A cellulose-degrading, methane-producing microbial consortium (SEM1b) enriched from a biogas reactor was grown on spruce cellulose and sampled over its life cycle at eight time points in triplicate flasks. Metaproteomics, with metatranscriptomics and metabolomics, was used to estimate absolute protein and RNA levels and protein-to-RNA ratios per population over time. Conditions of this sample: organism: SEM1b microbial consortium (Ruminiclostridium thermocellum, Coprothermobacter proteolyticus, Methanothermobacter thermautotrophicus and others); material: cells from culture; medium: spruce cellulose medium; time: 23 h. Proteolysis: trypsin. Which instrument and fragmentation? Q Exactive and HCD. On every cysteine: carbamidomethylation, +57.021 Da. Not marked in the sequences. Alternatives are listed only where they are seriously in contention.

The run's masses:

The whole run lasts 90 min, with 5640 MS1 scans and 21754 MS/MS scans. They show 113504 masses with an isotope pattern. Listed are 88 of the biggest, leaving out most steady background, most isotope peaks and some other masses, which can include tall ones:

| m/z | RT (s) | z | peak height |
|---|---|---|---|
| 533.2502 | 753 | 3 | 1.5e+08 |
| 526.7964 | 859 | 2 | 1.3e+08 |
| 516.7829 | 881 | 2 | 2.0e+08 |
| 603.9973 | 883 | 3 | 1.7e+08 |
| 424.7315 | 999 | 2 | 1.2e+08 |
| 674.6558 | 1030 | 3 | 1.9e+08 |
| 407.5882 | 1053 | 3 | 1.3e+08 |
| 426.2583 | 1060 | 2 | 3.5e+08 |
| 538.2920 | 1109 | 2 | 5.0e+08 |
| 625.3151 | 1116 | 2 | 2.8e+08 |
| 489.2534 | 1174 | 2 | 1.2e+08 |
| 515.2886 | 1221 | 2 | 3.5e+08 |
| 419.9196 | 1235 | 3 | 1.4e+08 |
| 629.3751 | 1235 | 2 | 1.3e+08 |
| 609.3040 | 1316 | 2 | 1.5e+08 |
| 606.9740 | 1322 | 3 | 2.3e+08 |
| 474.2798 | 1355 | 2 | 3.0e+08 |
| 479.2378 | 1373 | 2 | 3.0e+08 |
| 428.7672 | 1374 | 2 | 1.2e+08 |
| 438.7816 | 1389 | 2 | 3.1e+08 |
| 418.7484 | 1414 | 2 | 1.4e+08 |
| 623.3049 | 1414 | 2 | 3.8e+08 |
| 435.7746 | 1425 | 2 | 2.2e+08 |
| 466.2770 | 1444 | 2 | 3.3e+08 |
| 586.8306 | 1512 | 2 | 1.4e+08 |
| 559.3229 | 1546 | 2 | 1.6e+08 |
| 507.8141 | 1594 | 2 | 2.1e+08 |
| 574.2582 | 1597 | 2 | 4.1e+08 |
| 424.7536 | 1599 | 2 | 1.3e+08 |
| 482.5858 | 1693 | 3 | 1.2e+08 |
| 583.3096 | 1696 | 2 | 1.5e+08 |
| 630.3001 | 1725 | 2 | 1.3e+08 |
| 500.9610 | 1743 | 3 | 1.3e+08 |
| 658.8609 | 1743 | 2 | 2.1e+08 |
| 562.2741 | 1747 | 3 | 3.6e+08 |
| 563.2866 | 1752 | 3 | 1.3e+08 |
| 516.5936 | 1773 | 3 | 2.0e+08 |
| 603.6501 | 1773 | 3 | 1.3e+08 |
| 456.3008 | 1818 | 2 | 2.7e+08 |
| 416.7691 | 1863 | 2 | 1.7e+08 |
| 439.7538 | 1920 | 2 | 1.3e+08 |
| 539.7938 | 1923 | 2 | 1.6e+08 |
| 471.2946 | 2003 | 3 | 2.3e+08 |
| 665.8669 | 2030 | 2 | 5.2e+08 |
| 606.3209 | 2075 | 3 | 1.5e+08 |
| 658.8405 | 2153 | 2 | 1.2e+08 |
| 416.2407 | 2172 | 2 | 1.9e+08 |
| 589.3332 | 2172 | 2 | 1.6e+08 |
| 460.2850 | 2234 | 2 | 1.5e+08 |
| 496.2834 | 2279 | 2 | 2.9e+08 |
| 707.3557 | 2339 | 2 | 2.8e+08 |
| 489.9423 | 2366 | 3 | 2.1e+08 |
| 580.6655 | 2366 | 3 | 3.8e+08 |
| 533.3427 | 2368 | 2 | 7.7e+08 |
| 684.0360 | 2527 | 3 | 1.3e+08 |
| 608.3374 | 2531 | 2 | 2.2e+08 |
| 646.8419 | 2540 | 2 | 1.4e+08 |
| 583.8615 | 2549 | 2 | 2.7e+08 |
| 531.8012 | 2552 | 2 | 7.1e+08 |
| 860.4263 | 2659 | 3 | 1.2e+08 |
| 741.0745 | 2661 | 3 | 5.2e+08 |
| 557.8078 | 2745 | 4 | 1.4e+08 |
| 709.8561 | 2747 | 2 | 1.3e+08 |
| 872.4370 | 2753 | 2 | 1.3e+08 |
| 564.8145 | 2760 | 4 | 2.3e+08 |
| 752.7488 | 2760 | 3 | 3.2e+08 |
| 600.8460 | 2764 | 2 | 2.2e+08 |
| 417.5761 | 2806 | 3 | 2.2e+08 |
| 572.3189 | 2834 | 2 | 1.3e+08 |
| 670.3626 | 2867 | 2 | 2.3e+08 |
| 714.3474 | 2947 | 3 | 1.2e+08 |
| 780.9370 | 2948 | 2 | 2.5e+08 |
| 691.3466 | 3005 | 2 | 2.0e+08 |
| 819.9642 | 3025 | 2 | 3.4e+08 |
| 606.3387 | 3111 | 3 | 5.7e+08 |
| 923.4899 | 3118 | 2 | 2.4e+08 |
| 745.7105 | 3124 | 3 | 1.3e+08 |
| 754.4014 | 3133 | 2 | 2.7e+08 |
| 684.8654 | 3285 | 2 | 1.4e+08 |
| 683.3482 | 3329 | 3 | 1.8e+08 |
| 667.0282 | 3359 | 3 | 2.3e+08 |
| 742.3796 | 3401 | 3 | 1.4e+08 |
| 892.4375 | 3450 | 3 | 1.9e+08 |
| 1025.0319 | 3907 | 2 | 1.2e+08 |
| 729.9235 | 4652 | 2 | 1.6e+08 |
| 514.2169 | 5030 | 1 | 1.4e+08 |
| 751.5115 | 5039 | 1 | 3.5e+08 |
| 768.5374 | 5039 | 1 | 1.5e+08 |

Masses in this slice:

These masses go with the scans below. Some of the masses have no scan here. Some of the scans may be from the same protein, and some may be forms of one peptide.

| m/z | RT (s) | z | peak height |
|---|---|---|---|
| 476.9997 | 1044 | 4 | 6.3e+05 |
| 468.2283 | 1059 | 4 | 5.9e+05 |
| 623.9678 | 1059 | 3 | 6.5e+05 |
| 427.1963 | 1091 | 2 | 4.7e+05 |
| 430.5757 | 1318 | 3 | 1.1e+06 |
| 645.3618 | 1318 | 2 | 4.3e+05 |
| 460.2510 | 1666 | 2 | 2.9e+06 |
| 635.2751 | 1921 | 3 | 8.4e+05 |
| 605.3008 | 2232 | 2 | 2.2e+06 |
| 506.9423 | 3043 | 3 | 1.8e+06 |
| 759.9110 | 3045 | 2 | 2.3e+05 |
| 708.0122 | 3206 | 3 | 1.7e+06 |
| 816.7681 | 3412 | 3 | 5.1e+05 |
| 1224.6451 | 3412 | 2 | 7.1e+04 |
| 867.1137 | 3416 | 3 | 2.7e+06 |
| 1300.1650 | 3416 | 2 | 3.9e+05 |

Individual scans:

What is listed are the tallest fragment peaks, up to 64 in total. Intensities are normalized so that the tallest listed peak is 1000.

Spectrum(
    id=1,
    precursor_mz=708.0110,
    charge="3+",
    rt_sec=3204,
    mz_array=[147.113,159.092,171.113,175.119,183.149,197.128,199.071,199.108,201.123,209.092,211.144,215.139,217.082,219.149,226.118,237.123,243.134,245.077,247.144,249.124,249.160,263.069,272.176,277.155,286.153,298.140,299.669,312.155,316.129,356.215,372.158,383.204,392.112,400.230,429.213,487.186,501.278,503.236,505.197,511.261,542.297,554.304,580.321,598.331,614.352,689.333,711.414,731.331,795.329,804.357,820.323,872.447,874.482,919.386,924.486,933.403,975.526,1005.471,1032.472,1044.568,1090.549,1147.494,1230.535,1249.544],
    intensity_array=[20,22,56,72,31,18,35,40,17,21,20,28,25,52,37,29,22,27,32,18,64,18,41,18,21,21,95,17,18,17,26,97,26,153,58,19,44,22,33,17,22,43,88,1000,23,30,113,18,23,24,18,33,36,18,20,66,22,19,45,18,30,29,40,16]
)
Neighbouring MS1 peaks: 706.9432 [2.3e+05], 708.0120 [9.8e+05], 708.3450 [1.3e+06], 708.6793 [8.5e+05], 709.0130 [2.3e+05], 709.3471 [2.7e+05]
Peak assignments: 147.113 (y1) | 614.352 (y6) | 872.447 (y10) | 820.323 (b6) | 933.403 (b7) | 201.123 (y2-NH3) | 1230.535 (b10-H2O) | 159.092 (Imm-W)
ID: EYEPDWIIAMGGGSPIDAAK with an M+2 precursor, 50%

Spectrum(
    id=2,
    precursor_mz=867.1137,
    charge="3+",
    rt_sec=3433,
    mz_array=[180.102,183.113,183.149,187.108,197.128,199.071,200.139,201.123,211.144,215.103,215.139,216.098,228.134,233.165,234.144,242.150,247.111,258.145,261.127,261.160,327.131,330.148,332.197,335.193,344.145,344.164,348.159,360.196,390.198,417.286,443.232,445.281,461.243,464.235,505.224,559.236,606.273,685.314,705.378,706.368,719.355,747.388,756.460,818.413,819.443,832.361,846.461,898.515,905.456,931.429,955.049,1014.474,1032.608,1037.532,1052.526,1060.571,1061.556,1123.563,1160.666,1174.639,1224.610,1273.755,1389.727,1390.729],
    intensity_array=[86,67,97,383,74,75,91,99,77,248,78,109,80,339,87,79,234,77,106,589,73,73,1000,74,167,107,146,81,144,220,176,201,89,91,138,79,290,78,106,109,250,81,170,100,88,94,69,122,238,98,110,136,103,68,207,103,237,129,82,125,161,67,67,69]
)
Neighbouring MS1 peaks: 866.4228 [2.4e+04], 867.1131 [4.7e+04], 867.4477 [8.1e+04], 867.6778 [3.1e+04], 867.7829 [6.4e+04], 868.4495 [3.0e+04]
Peak assignments: 390.198 (y3) | 505.224 (y4) | 606.273 (y5) | 719.355 (y6) | 905.456 (y8) | 1052.526 (y9) | 1123.563 (y10) | 1224.610 (y11) | 261.160 (b2) | 332.197 (b3) | 445.281 (b4) | 258.145 (y2-H2O) | 233.165 (a2) | 417.286 (a4) | 183.113 (internal VT-H2O) | 183.149 (internal IP-CO) | 187.108 (internal SV) | 197.128 (internal IT-H2O) | 201.123 (internal VT) | 211.144 (internal IP) | 215.139 (internal IT)
ID: FIAIPSTSGTATEVTAFSVITDNEK, 99%

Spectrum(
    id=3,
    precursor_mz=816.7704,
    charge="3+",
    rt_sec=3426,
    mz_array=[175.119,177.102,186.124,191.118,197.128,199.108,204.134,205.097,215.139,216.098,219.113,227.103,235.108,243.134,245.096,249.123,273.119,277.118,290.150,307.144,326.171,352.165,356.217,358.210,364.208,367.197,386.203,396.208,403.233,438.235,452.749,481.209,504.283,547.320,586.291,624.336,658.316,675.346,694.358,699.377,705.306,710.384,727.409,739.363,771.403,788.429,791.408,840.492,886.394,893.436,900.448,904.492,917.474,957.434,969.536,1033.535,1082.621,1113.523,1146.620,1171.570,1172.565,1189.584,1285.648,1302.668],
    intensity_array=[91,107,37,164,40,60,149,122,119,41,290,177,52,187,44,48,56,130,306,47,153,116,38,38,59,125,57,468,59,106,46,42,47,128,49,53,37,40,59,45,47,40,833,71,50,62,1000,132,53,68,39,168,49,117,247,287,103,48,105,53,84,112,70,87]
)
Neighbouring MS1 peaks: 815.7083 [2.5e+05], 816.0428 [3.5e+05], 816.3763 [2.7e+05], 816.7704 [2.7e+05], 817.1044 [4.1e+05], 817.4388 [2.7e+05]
Peak assignments: 175.119 (y1) | 547.320 (y5) | 694.358 (y6) | 791.408 (y7) | 396.208 (y7²⁺) | 904.492 (y8) | 452.749 (y8²⁺) | 1033.535 (y9) | 1146.620 (y10) | 219.113 (b2) | 290.150 (b3) | 403.233 (b4) | 504.283 (b5) | 675.346 (b7) | 788.429 (b8) | 917.474 (b9) | 1189.584 (b12) | 1302.668 (b13) | 186.124 (y3-H2O²⁺) | 727.409 (y7-CH4SO) | 364.208 (y7-CH4SO²⁺) | 840.492 (y8-CH4SO) | 969.536 (y9-CH4SO) | 1082.621 (y10-CH4SO) | 658.316 (b7-NH3) | 771.403 (b8-NH3) | 900.448 (b9-NH3) | 1171.570 (b12-H2O) | 1172.565 (b12-NH3) | 1285.648 (b13-NH3) | 191.118 (a2) | 197.128 (internal LT-H2O) | 215.139 (internal LT) | 216.098 (internal NT) | 243.134 (internal IE) | 245.096 (internal PM(ox)) | 273.119 (internal TGN) | 356.217 (internal LIE) | 386.203 (internal LTGN)
ID: AFALTGNIENTGLIEIPM(ox)GTTLR, 99%

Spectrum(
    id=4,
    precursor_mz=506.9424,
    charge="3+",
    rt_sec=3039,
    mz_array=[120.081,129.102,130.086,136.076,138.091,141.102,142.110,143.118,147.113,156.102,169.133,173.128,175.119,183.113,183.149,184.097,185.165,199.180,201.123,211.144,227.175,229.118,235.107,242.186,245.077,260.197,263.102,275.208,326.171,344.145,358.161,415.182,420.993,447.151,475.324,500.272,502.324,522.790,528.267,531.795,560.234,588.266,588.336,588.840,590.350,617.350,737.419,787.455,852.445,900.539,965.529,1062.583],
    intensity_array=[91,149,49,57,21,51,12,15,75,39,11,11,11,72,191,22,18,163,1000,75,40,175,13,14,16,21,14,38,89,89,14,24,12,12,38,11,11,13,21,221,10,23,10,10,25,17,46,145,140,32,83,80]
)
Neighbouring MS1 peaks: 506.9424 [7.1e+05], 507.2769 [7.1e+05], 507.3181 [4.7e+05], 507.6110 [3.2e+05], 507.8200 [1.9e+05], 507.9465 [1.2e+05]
Peak assignments: 147.113 (y1) | 275.208 (y2) | 475.324 (y4) | 590.350 (y5) | 737.419 (y6) | 852.445 (y7) | 965.529 (y8) | 1062.583 (y9) | 531.795 (y9²⁺) | 588.336 (y10²⁺) | 229.118 (b2) | 344.145 (b3) | 129.102 (y1-H2O) | 130.086 (y1-NH3) | 522.790 (y9-H2O²⁺) | 201.123 (a2) | 183.149 (internal LP-CO) | 211.144 (internal LP) | 235.107 (internal DF-CO) | 242.186 (internal LK) | 263.102 (internal DF) | 326.171 (internal DLP) | 588.266 (internal PLDFD) | 120.081 (Imm-F) | 588.840 (y10²⁺ M+1)
ID: DLDLPLDFDSLKK, 99%

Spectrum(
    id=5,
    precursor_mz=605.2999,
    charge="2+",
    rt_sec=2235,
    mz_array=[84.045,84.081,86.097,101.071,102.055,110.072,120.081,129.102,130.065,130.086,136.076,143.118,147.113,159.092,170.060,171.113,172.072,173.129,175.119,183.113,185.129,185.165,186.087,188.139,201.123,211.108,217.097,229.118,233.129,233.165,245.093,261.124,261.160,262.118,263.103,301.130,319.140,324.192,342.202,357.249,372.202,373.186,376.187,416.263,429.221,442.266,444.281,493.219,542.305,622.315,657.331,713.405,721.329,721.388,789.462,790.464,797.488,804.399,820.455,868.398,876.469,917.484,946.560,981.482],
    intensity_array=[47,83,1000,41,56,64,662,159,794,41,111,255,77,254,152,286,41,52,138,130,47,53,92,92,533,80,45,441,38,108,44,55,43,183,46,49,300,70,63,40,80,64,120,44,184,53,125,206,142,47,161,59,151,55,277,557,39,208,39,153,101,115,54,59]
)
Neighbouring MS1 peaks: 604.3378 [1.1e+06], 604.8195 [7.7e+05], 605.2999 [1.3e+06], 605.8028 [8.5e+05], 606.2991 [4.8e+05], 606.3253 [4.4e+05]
Peak assignments: 175.119 (y1) | 493.219 (y5) | 721.329 (y7) | 868.398 (y8) | 981.482 (y9) | 229.118 (b2) | 342.202 (b3) | 372.202 (y4-CH4SO) | 429.221 (y5-CH4SO) | 542.305 (y6-CH4SO) | 657.331 (y7-CH4SO) | 804.399 (y8-CH4SO) | 917.484 (y9-CH4SO) | 211.108 (b2-H2O) | 324.192 (b3-H2O) | 102.055 (a1) | 201.123 (a2) | 172.072 (internal GGG) | 376.187 (internal IFD) | 84.045 (Imm-E-H2O) | 86.097 (Imm-L/I) | 120.081 (Imm-F)
ID: EVIFDIGGGM(ox)R, 65%

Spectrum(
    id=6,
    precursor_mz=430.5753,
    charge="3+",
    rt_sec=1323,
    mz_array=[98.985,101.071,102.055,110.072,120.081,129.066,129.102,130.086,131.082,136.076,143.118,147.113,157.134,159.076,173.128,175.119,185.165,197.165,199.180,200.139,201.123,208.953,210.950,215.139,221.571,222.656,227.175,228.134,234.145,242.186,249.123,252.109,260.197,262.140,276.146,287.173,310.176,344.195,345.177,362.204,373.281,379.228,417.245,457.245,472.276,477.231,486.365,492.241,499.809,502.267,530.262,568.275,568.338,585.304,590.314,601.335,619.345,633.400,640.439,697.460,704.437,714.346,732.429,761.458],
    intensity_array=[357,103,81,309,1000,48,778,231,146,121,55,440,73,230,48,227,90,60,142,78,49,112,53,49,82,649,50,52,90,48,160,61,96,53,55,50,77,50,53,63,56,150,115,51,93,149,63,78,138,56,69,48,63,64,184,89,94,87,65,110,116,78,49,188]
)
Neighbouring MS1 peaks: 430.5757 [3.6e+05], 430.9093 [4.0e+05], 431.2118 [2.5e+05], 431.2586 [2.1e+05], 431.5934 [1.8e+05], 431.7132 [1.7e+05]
Peak assignments: 147.113 (y1) | 234.145 (y2) | 362.204 (y3) | 477.231 (y4) | 590.314 (y5) | 601.335 (b5) | 129.102 (y1-H2O) | 130.086 (y1-NH3) | 344.195 (y3-H2O) | 345.177 (y3-NH3) | 502.267 (internal KEPF) | 101.071 (Imm-Q) | 102.055 (Imm-E) | 120.081 (Imm-F)
ID: VKEPFVIDQSK, 99%

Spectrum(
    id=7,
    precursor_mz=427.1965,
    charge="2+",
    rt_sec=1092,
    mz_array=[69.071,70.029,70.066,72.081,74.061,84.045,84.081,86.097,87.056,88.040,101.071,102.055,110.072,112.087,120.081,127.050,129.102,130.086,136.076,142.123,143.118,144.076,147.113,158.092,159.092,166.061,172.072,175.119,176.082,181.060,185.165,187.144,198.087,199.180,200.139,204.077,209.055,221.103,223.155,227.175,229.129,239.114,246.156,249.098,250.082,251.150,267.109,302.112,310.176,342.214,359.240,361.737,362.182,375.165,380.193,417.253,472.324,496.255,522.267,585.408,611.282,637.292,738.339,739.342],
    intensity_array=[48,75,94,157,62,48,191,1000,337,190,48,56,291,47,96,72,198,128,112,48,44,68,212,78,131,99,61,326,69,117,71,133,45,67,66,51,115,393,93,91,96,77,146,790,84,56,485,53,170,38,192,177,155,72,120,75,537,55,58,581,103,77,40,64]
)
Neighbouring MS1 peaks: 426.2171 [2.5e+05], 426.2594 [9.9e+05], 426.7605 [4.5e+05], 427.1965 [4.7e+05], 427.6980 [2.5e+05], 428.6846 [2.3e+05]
Peak assignments: 147.113 (y1) | 310.176 (y2) | 496.255 (y3) | 611.282 (y4) | 739.342 (y6) | 172.072 (b2) | 129.102 (y1-H2O) | 130.086 (y1-NH3) | 87.056 (a1) | 144.076 (a2) | 84.081 (Imm-K-NH3) | 88.040 (Imm-D) | 136.076 (Imm-Y) | 159.092 (Imm-W)
ID: NGADWYK, 90%
Likely also present: EHILLAR (2+, m/z 426.26): 175.119 (y1) | 246.156 (y2) | 267.109 (b2) | 359.240 (y3) | 380.193 (b3) | 472.324 (y4) | 585.408 (y5)

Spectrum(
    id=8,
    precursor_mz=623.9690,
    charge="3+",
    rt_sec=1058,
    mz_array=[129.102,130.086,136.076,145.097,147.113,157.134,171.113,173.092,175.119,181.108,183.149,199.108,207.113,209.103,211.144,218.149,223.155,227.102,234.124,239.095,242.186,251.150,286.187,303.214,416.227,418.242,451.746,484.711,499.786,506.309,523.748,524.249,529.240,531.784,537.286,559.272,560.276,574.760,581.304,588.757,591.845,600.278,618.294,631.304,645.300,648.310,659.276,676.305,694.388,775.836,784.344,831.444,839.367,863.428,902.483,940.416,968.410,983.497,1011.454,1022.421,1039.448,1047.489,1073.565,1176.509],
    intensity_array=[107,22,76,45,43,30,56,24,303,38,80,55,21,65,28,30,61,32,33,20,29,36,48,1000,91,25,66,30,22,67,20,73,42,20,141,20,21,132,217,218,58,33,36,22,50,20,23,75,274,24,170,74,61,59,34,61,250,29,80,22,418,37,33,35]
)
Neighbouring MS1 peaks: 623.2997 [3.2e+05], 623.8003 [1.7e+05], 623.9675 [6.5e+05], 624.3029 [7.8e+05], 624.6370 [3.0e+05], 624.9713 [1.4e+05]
Peak assignments: 175.119 (y1) | 303.214 (y2) | 418.242 (y3) | 581.304 (y4) | 694.388 (y5) | 831.444 (y6) | 416.227 (y6²⁺) | 902.483 (y7) | 451.746 (y7²⁺) | 676.305 (b5) | 839.367 (b6) | 968.410 (b7) | 484.711 (b7²⁺) | 1039.448 (b8) | 1176.509 (b9) | 588.757 (b9²⁺) | 645.300 (b10²⁺) | 784.344 (b12²⁺) | 286.187 (y2-NH3) | 659.276 (b5-NH3) | 1022.421 (b8-NH3) | 775.836 (b12-NH3²⁺) | 234.124 (a2) | 648.310 (a5) | 940.416 (a7) | 1011.454 (a8) | 618.294 (parent-NH3³⁺) | 181.108 (internal AH-CO) | 209.103 (internal AH) | 223.155 (internal HI-CO) | 251.150 (internal HI) | 529.240 (internal HIYD) | 136.076 (Imm-Y)
ID: NFREEYEAHIYDKR, 99%

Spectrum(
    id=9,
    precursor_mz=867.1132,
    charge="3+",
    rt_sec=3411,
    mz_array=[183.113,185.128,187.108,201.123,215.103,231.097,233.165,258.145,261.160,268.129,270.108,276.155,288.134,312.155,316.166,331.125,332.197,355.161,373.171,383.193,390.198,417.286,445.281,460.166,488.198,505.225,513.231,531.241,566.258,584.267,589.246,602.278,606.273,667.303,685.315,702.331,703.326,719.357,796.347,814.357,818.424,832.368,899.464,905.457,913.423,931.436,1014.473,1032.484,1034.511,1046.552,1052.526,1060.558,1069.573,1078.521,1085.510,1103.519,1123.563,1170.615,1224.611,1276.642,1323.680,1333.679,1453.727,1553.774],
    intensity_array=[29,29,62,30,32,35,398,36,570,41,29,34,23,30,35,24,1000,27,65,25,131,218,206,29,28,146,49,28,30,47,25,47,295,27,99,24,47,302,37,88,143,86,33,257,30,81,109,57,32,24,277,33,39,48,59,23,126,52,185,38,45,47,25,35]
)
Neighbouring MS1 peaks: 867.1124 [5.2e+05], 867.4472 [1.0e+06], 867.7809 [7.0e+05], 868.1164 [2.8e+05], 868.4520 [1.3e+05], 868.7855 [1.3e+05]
Same precursor as scan 2 and at about the same time. Recurring here: that scan's y3, y4, y5, y6, y8, y9, y10 and y11.
Peak assignments: 276.155 (y2) | 390.198 (y3) | 505.225 (y4) | 606.273 (y5) | 719.357 (y6) | 818.424 (y7) | 905.457 (y8) | 1052.526 (y9) | 1123.563 (y10) | 1224.611 (y11) | 1323.680 (y12) | 1553.774 (y14) | 261.160 (b2) | 332.197 (b3) | 445.281 (b4) | 1046.552 (b11) | 1276.642 (b13) | 258.145 (y2-H2O) | 373.171 (y3-NH3) | 488.198 (y4-NH3) | 589.246 (y5-NH3) | 702.331 (y6-NH3) | 1034.511 (y9-H2O) | 233.165 (a2) | 417.286 (a4) | 183.113 (internal VT-H2O) | 185.128 (internal IA) | 187.108 (internal SV) | 201.123 (internal VT) | 231.097 (internal TE) | 331.125 (internal TDN) | 460.166 (internal TDNE) | 531.241 (internal PSTSGT)
ID: FIAIPSTSGTATEVTAFSVITDNEK, 99%

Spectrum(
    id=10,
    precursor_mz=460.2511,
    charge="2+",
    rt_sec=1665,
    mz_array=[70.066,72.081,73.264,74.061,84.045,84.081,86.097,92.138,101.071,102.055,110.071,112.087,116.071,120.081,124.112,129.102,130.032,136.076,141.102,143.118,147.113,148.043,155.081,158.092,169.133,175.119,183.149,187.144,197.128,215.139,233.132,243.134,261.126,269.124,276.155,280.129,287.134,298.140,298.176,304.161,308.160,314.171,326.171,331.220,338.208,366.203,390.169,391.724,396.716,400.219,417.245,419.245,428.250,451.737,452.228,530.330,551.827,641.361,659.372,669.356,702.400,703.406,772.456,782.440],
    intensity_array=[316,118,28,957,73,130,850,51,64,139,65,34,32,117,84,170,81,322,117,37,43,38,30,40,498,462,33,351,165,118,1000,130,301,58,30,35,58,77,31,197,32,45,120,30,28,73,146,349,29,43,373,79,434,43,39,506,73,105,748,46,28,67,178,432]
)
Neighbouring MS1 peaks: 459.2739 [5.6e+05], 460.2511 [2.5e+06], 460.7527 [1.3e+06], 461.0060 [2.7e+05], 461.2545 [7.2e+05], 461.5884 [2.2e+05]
Peak assignments: 175.119 (y1) | 304.161 (y2) | 417.245 (y3) | 530.330 (y4) | 659.372 (y5) | 772.456 (y6) | 261.126 (b2) | 390.169 (b3) | 158.092 (y1-NH3) | 287.134 (y2-NH3) | 400.219 (y3-NH3) | 641.361 (y5-H2O) | 197.128 (b2-CH4SO) | 326.171 (b3-CH4SO) | 233.132 (a2) | 428.250 (parent-CH4SO²⁺) | 451.737 (parent-NH3²⁺) | 215.139 (internal LE-CO) | 243.134 (internal LE) | 84.045 (Imm-E-H2O) | 86.097 (Imm-L/I) | 102.055 (Imm-E) | 112.087 (Imm-R-NH3)
ID: M(ox)LEILER, 99%

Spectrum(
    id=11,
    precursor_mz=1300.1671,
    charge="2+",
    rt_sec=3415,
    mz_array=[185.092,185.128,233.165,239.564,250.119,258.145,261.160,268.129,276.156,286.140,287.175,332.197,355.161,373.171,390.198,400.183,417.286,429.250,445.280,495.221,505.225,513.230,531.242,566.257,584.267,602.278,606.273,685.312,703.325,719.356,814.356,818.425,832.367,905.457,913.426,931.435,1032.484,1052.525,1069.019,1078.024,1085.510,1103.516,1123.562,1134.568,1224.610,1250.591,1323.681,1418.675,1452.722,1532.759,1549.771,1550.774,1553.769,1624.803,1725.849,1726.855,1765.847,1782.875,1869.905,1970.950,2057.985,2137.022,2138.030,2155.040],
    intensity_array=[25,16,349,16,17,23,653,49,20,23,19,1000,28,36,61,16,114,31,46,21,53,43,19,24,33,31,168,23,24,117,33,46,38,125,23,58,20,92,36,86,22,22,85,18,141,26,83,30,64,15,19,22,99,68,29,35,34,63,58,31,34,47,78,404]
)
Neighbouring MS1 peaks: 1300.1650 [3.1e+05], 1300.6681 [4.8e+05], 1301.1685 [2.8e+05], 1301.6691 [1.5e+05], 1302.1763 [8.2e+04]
Same neutral mass as scan 2, at another charge and at about the same time. Shared peaks include scan 2's y3, y4, y5, y6, y8, y9, y10 and y11.
Peak assignments: 276.156 (y2) | 390.198 (y3) | 505.225 (y4) | 606.273 (y5) | 719.356 (y6) | 818.425 (y7) | 905.457 (y8) | 1052.525 (y9) | 1123.562 (y10) | 1224.610 (y11) | 1323.681 (y12) | 1452.722 (y13) | 1553.769 (y14) | 1624.803 (y15) | 1725.849 (y16) | 1782.875 (y17) | 1869.905 (y18) | 1970.950 (y19) | 2057.985 (y20) | 2155.040 (y21) | 1078.024 (y21²⁺) | 1134.568 (y22²⁺) | 261.160 (b2) | 332.197 (b3) | 445.280 (b4) | 258.145 (y2-H2O) | 373.171 (y3-NH3) | 1765.847 (y17-NH3) | 2137.022 (y21-H2O) | 2138.030 (y21-NH3) | 1069.019 (y21-H2O²⁺) | 233.165 (a2) | 417.286 (a4) | 185.092 (internal PS) | 185.128 (internal IA) | 268.129 (internal PST-H2O) | 286.140 (internal PST) | 531.242 (internal PSTSGT) | 1726.855 (y16 M+1)
ID: FIAIPSTSGTATEVTAFSVITDNEK, 99%

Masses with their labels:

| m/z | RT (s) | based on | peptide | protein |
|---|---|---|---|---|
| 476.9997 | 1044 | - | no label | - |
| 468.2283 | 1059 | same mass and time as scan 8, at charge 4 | NFREEYEAHIYDKR | NADH dehydrogenase (Quinone) (A3DCI8) |
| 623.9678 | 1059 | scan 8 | NFREEYEAHIYDKR | NADH dehydrogenase (Quinone) (A3DCI8) |
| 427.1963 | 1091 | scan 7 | NGADWYK | NADH dehydrogenase (Quinone) (A3DCI8) |
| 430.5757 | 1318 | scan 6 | VKEPFVIDQSK | NADH dehydrogenase (Quinone) (A3DCI8) |
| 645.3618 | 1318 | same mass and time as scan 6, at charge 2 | VKEPFVIDQSK | NADH dehydrogenase (Quinone) (A3DCI8) |
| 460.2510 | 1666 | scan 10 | M(ox)LEILER | NADH dehydrogenase (Quinone) (A3DCI8) |
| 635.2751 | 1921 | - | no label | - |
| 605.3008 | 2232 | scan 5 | EVIFDIGGGM(ox)R (uncertain) | NADH dehydrogenase (Quinone) (A3DCI8), if the peptide is right |
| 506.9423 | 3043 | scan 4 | DLDLPLDFDSLKK | NADH dehydrogenase (Quinone) (A3DCI8) |
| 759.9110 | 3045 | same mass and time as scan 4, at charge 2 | DLDLPLDFDSLKK | NADH dehydrogenase (Quinone) (A3DCI8) |
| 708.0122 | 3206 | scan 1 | EYEPDWIIAMGGGSPIDAAK with an M+2 precursor (uncertain) | Alcohol dehydrogenase, class IV (A0A1H3C944), if the peptide is right |
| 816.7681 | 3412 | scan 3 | AFALTGNIENTGLIEIPM(ox)GTTLR | NADH dehydrogenase (Quinone) (A3DCI8) |
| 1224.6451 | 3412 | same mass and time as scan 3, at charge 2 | AFALTGNIENTGLIEIPM(ox)GTTLR | NADH dehydrogenase (Quinone) (A3DCI8) |
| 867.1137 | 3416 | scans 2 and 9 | FIAIPSTSGTATEVTAFSVITDNEK | Alcohol dehydrogenase, class IV (A0A1H3C944) |
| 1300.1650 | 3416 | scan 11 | FIAIPSTSGTATEVTAFSVITDNEK | Alcohol dehydrogenase, class IV (A0A1H3C944) |

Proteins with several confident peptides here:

- Scans 3, 4, 6, 7, 8 and 10: 6 peptides of NADH dehydrogenase (Quinone) (Cthe_0429, A3DCI8, Acetivibrio thermocellus). These scans cover residues 362-368, 380-402, 435-447, 495-501, 544-557 and 595-605 of its 624 residues. Scan 5 may belong here too.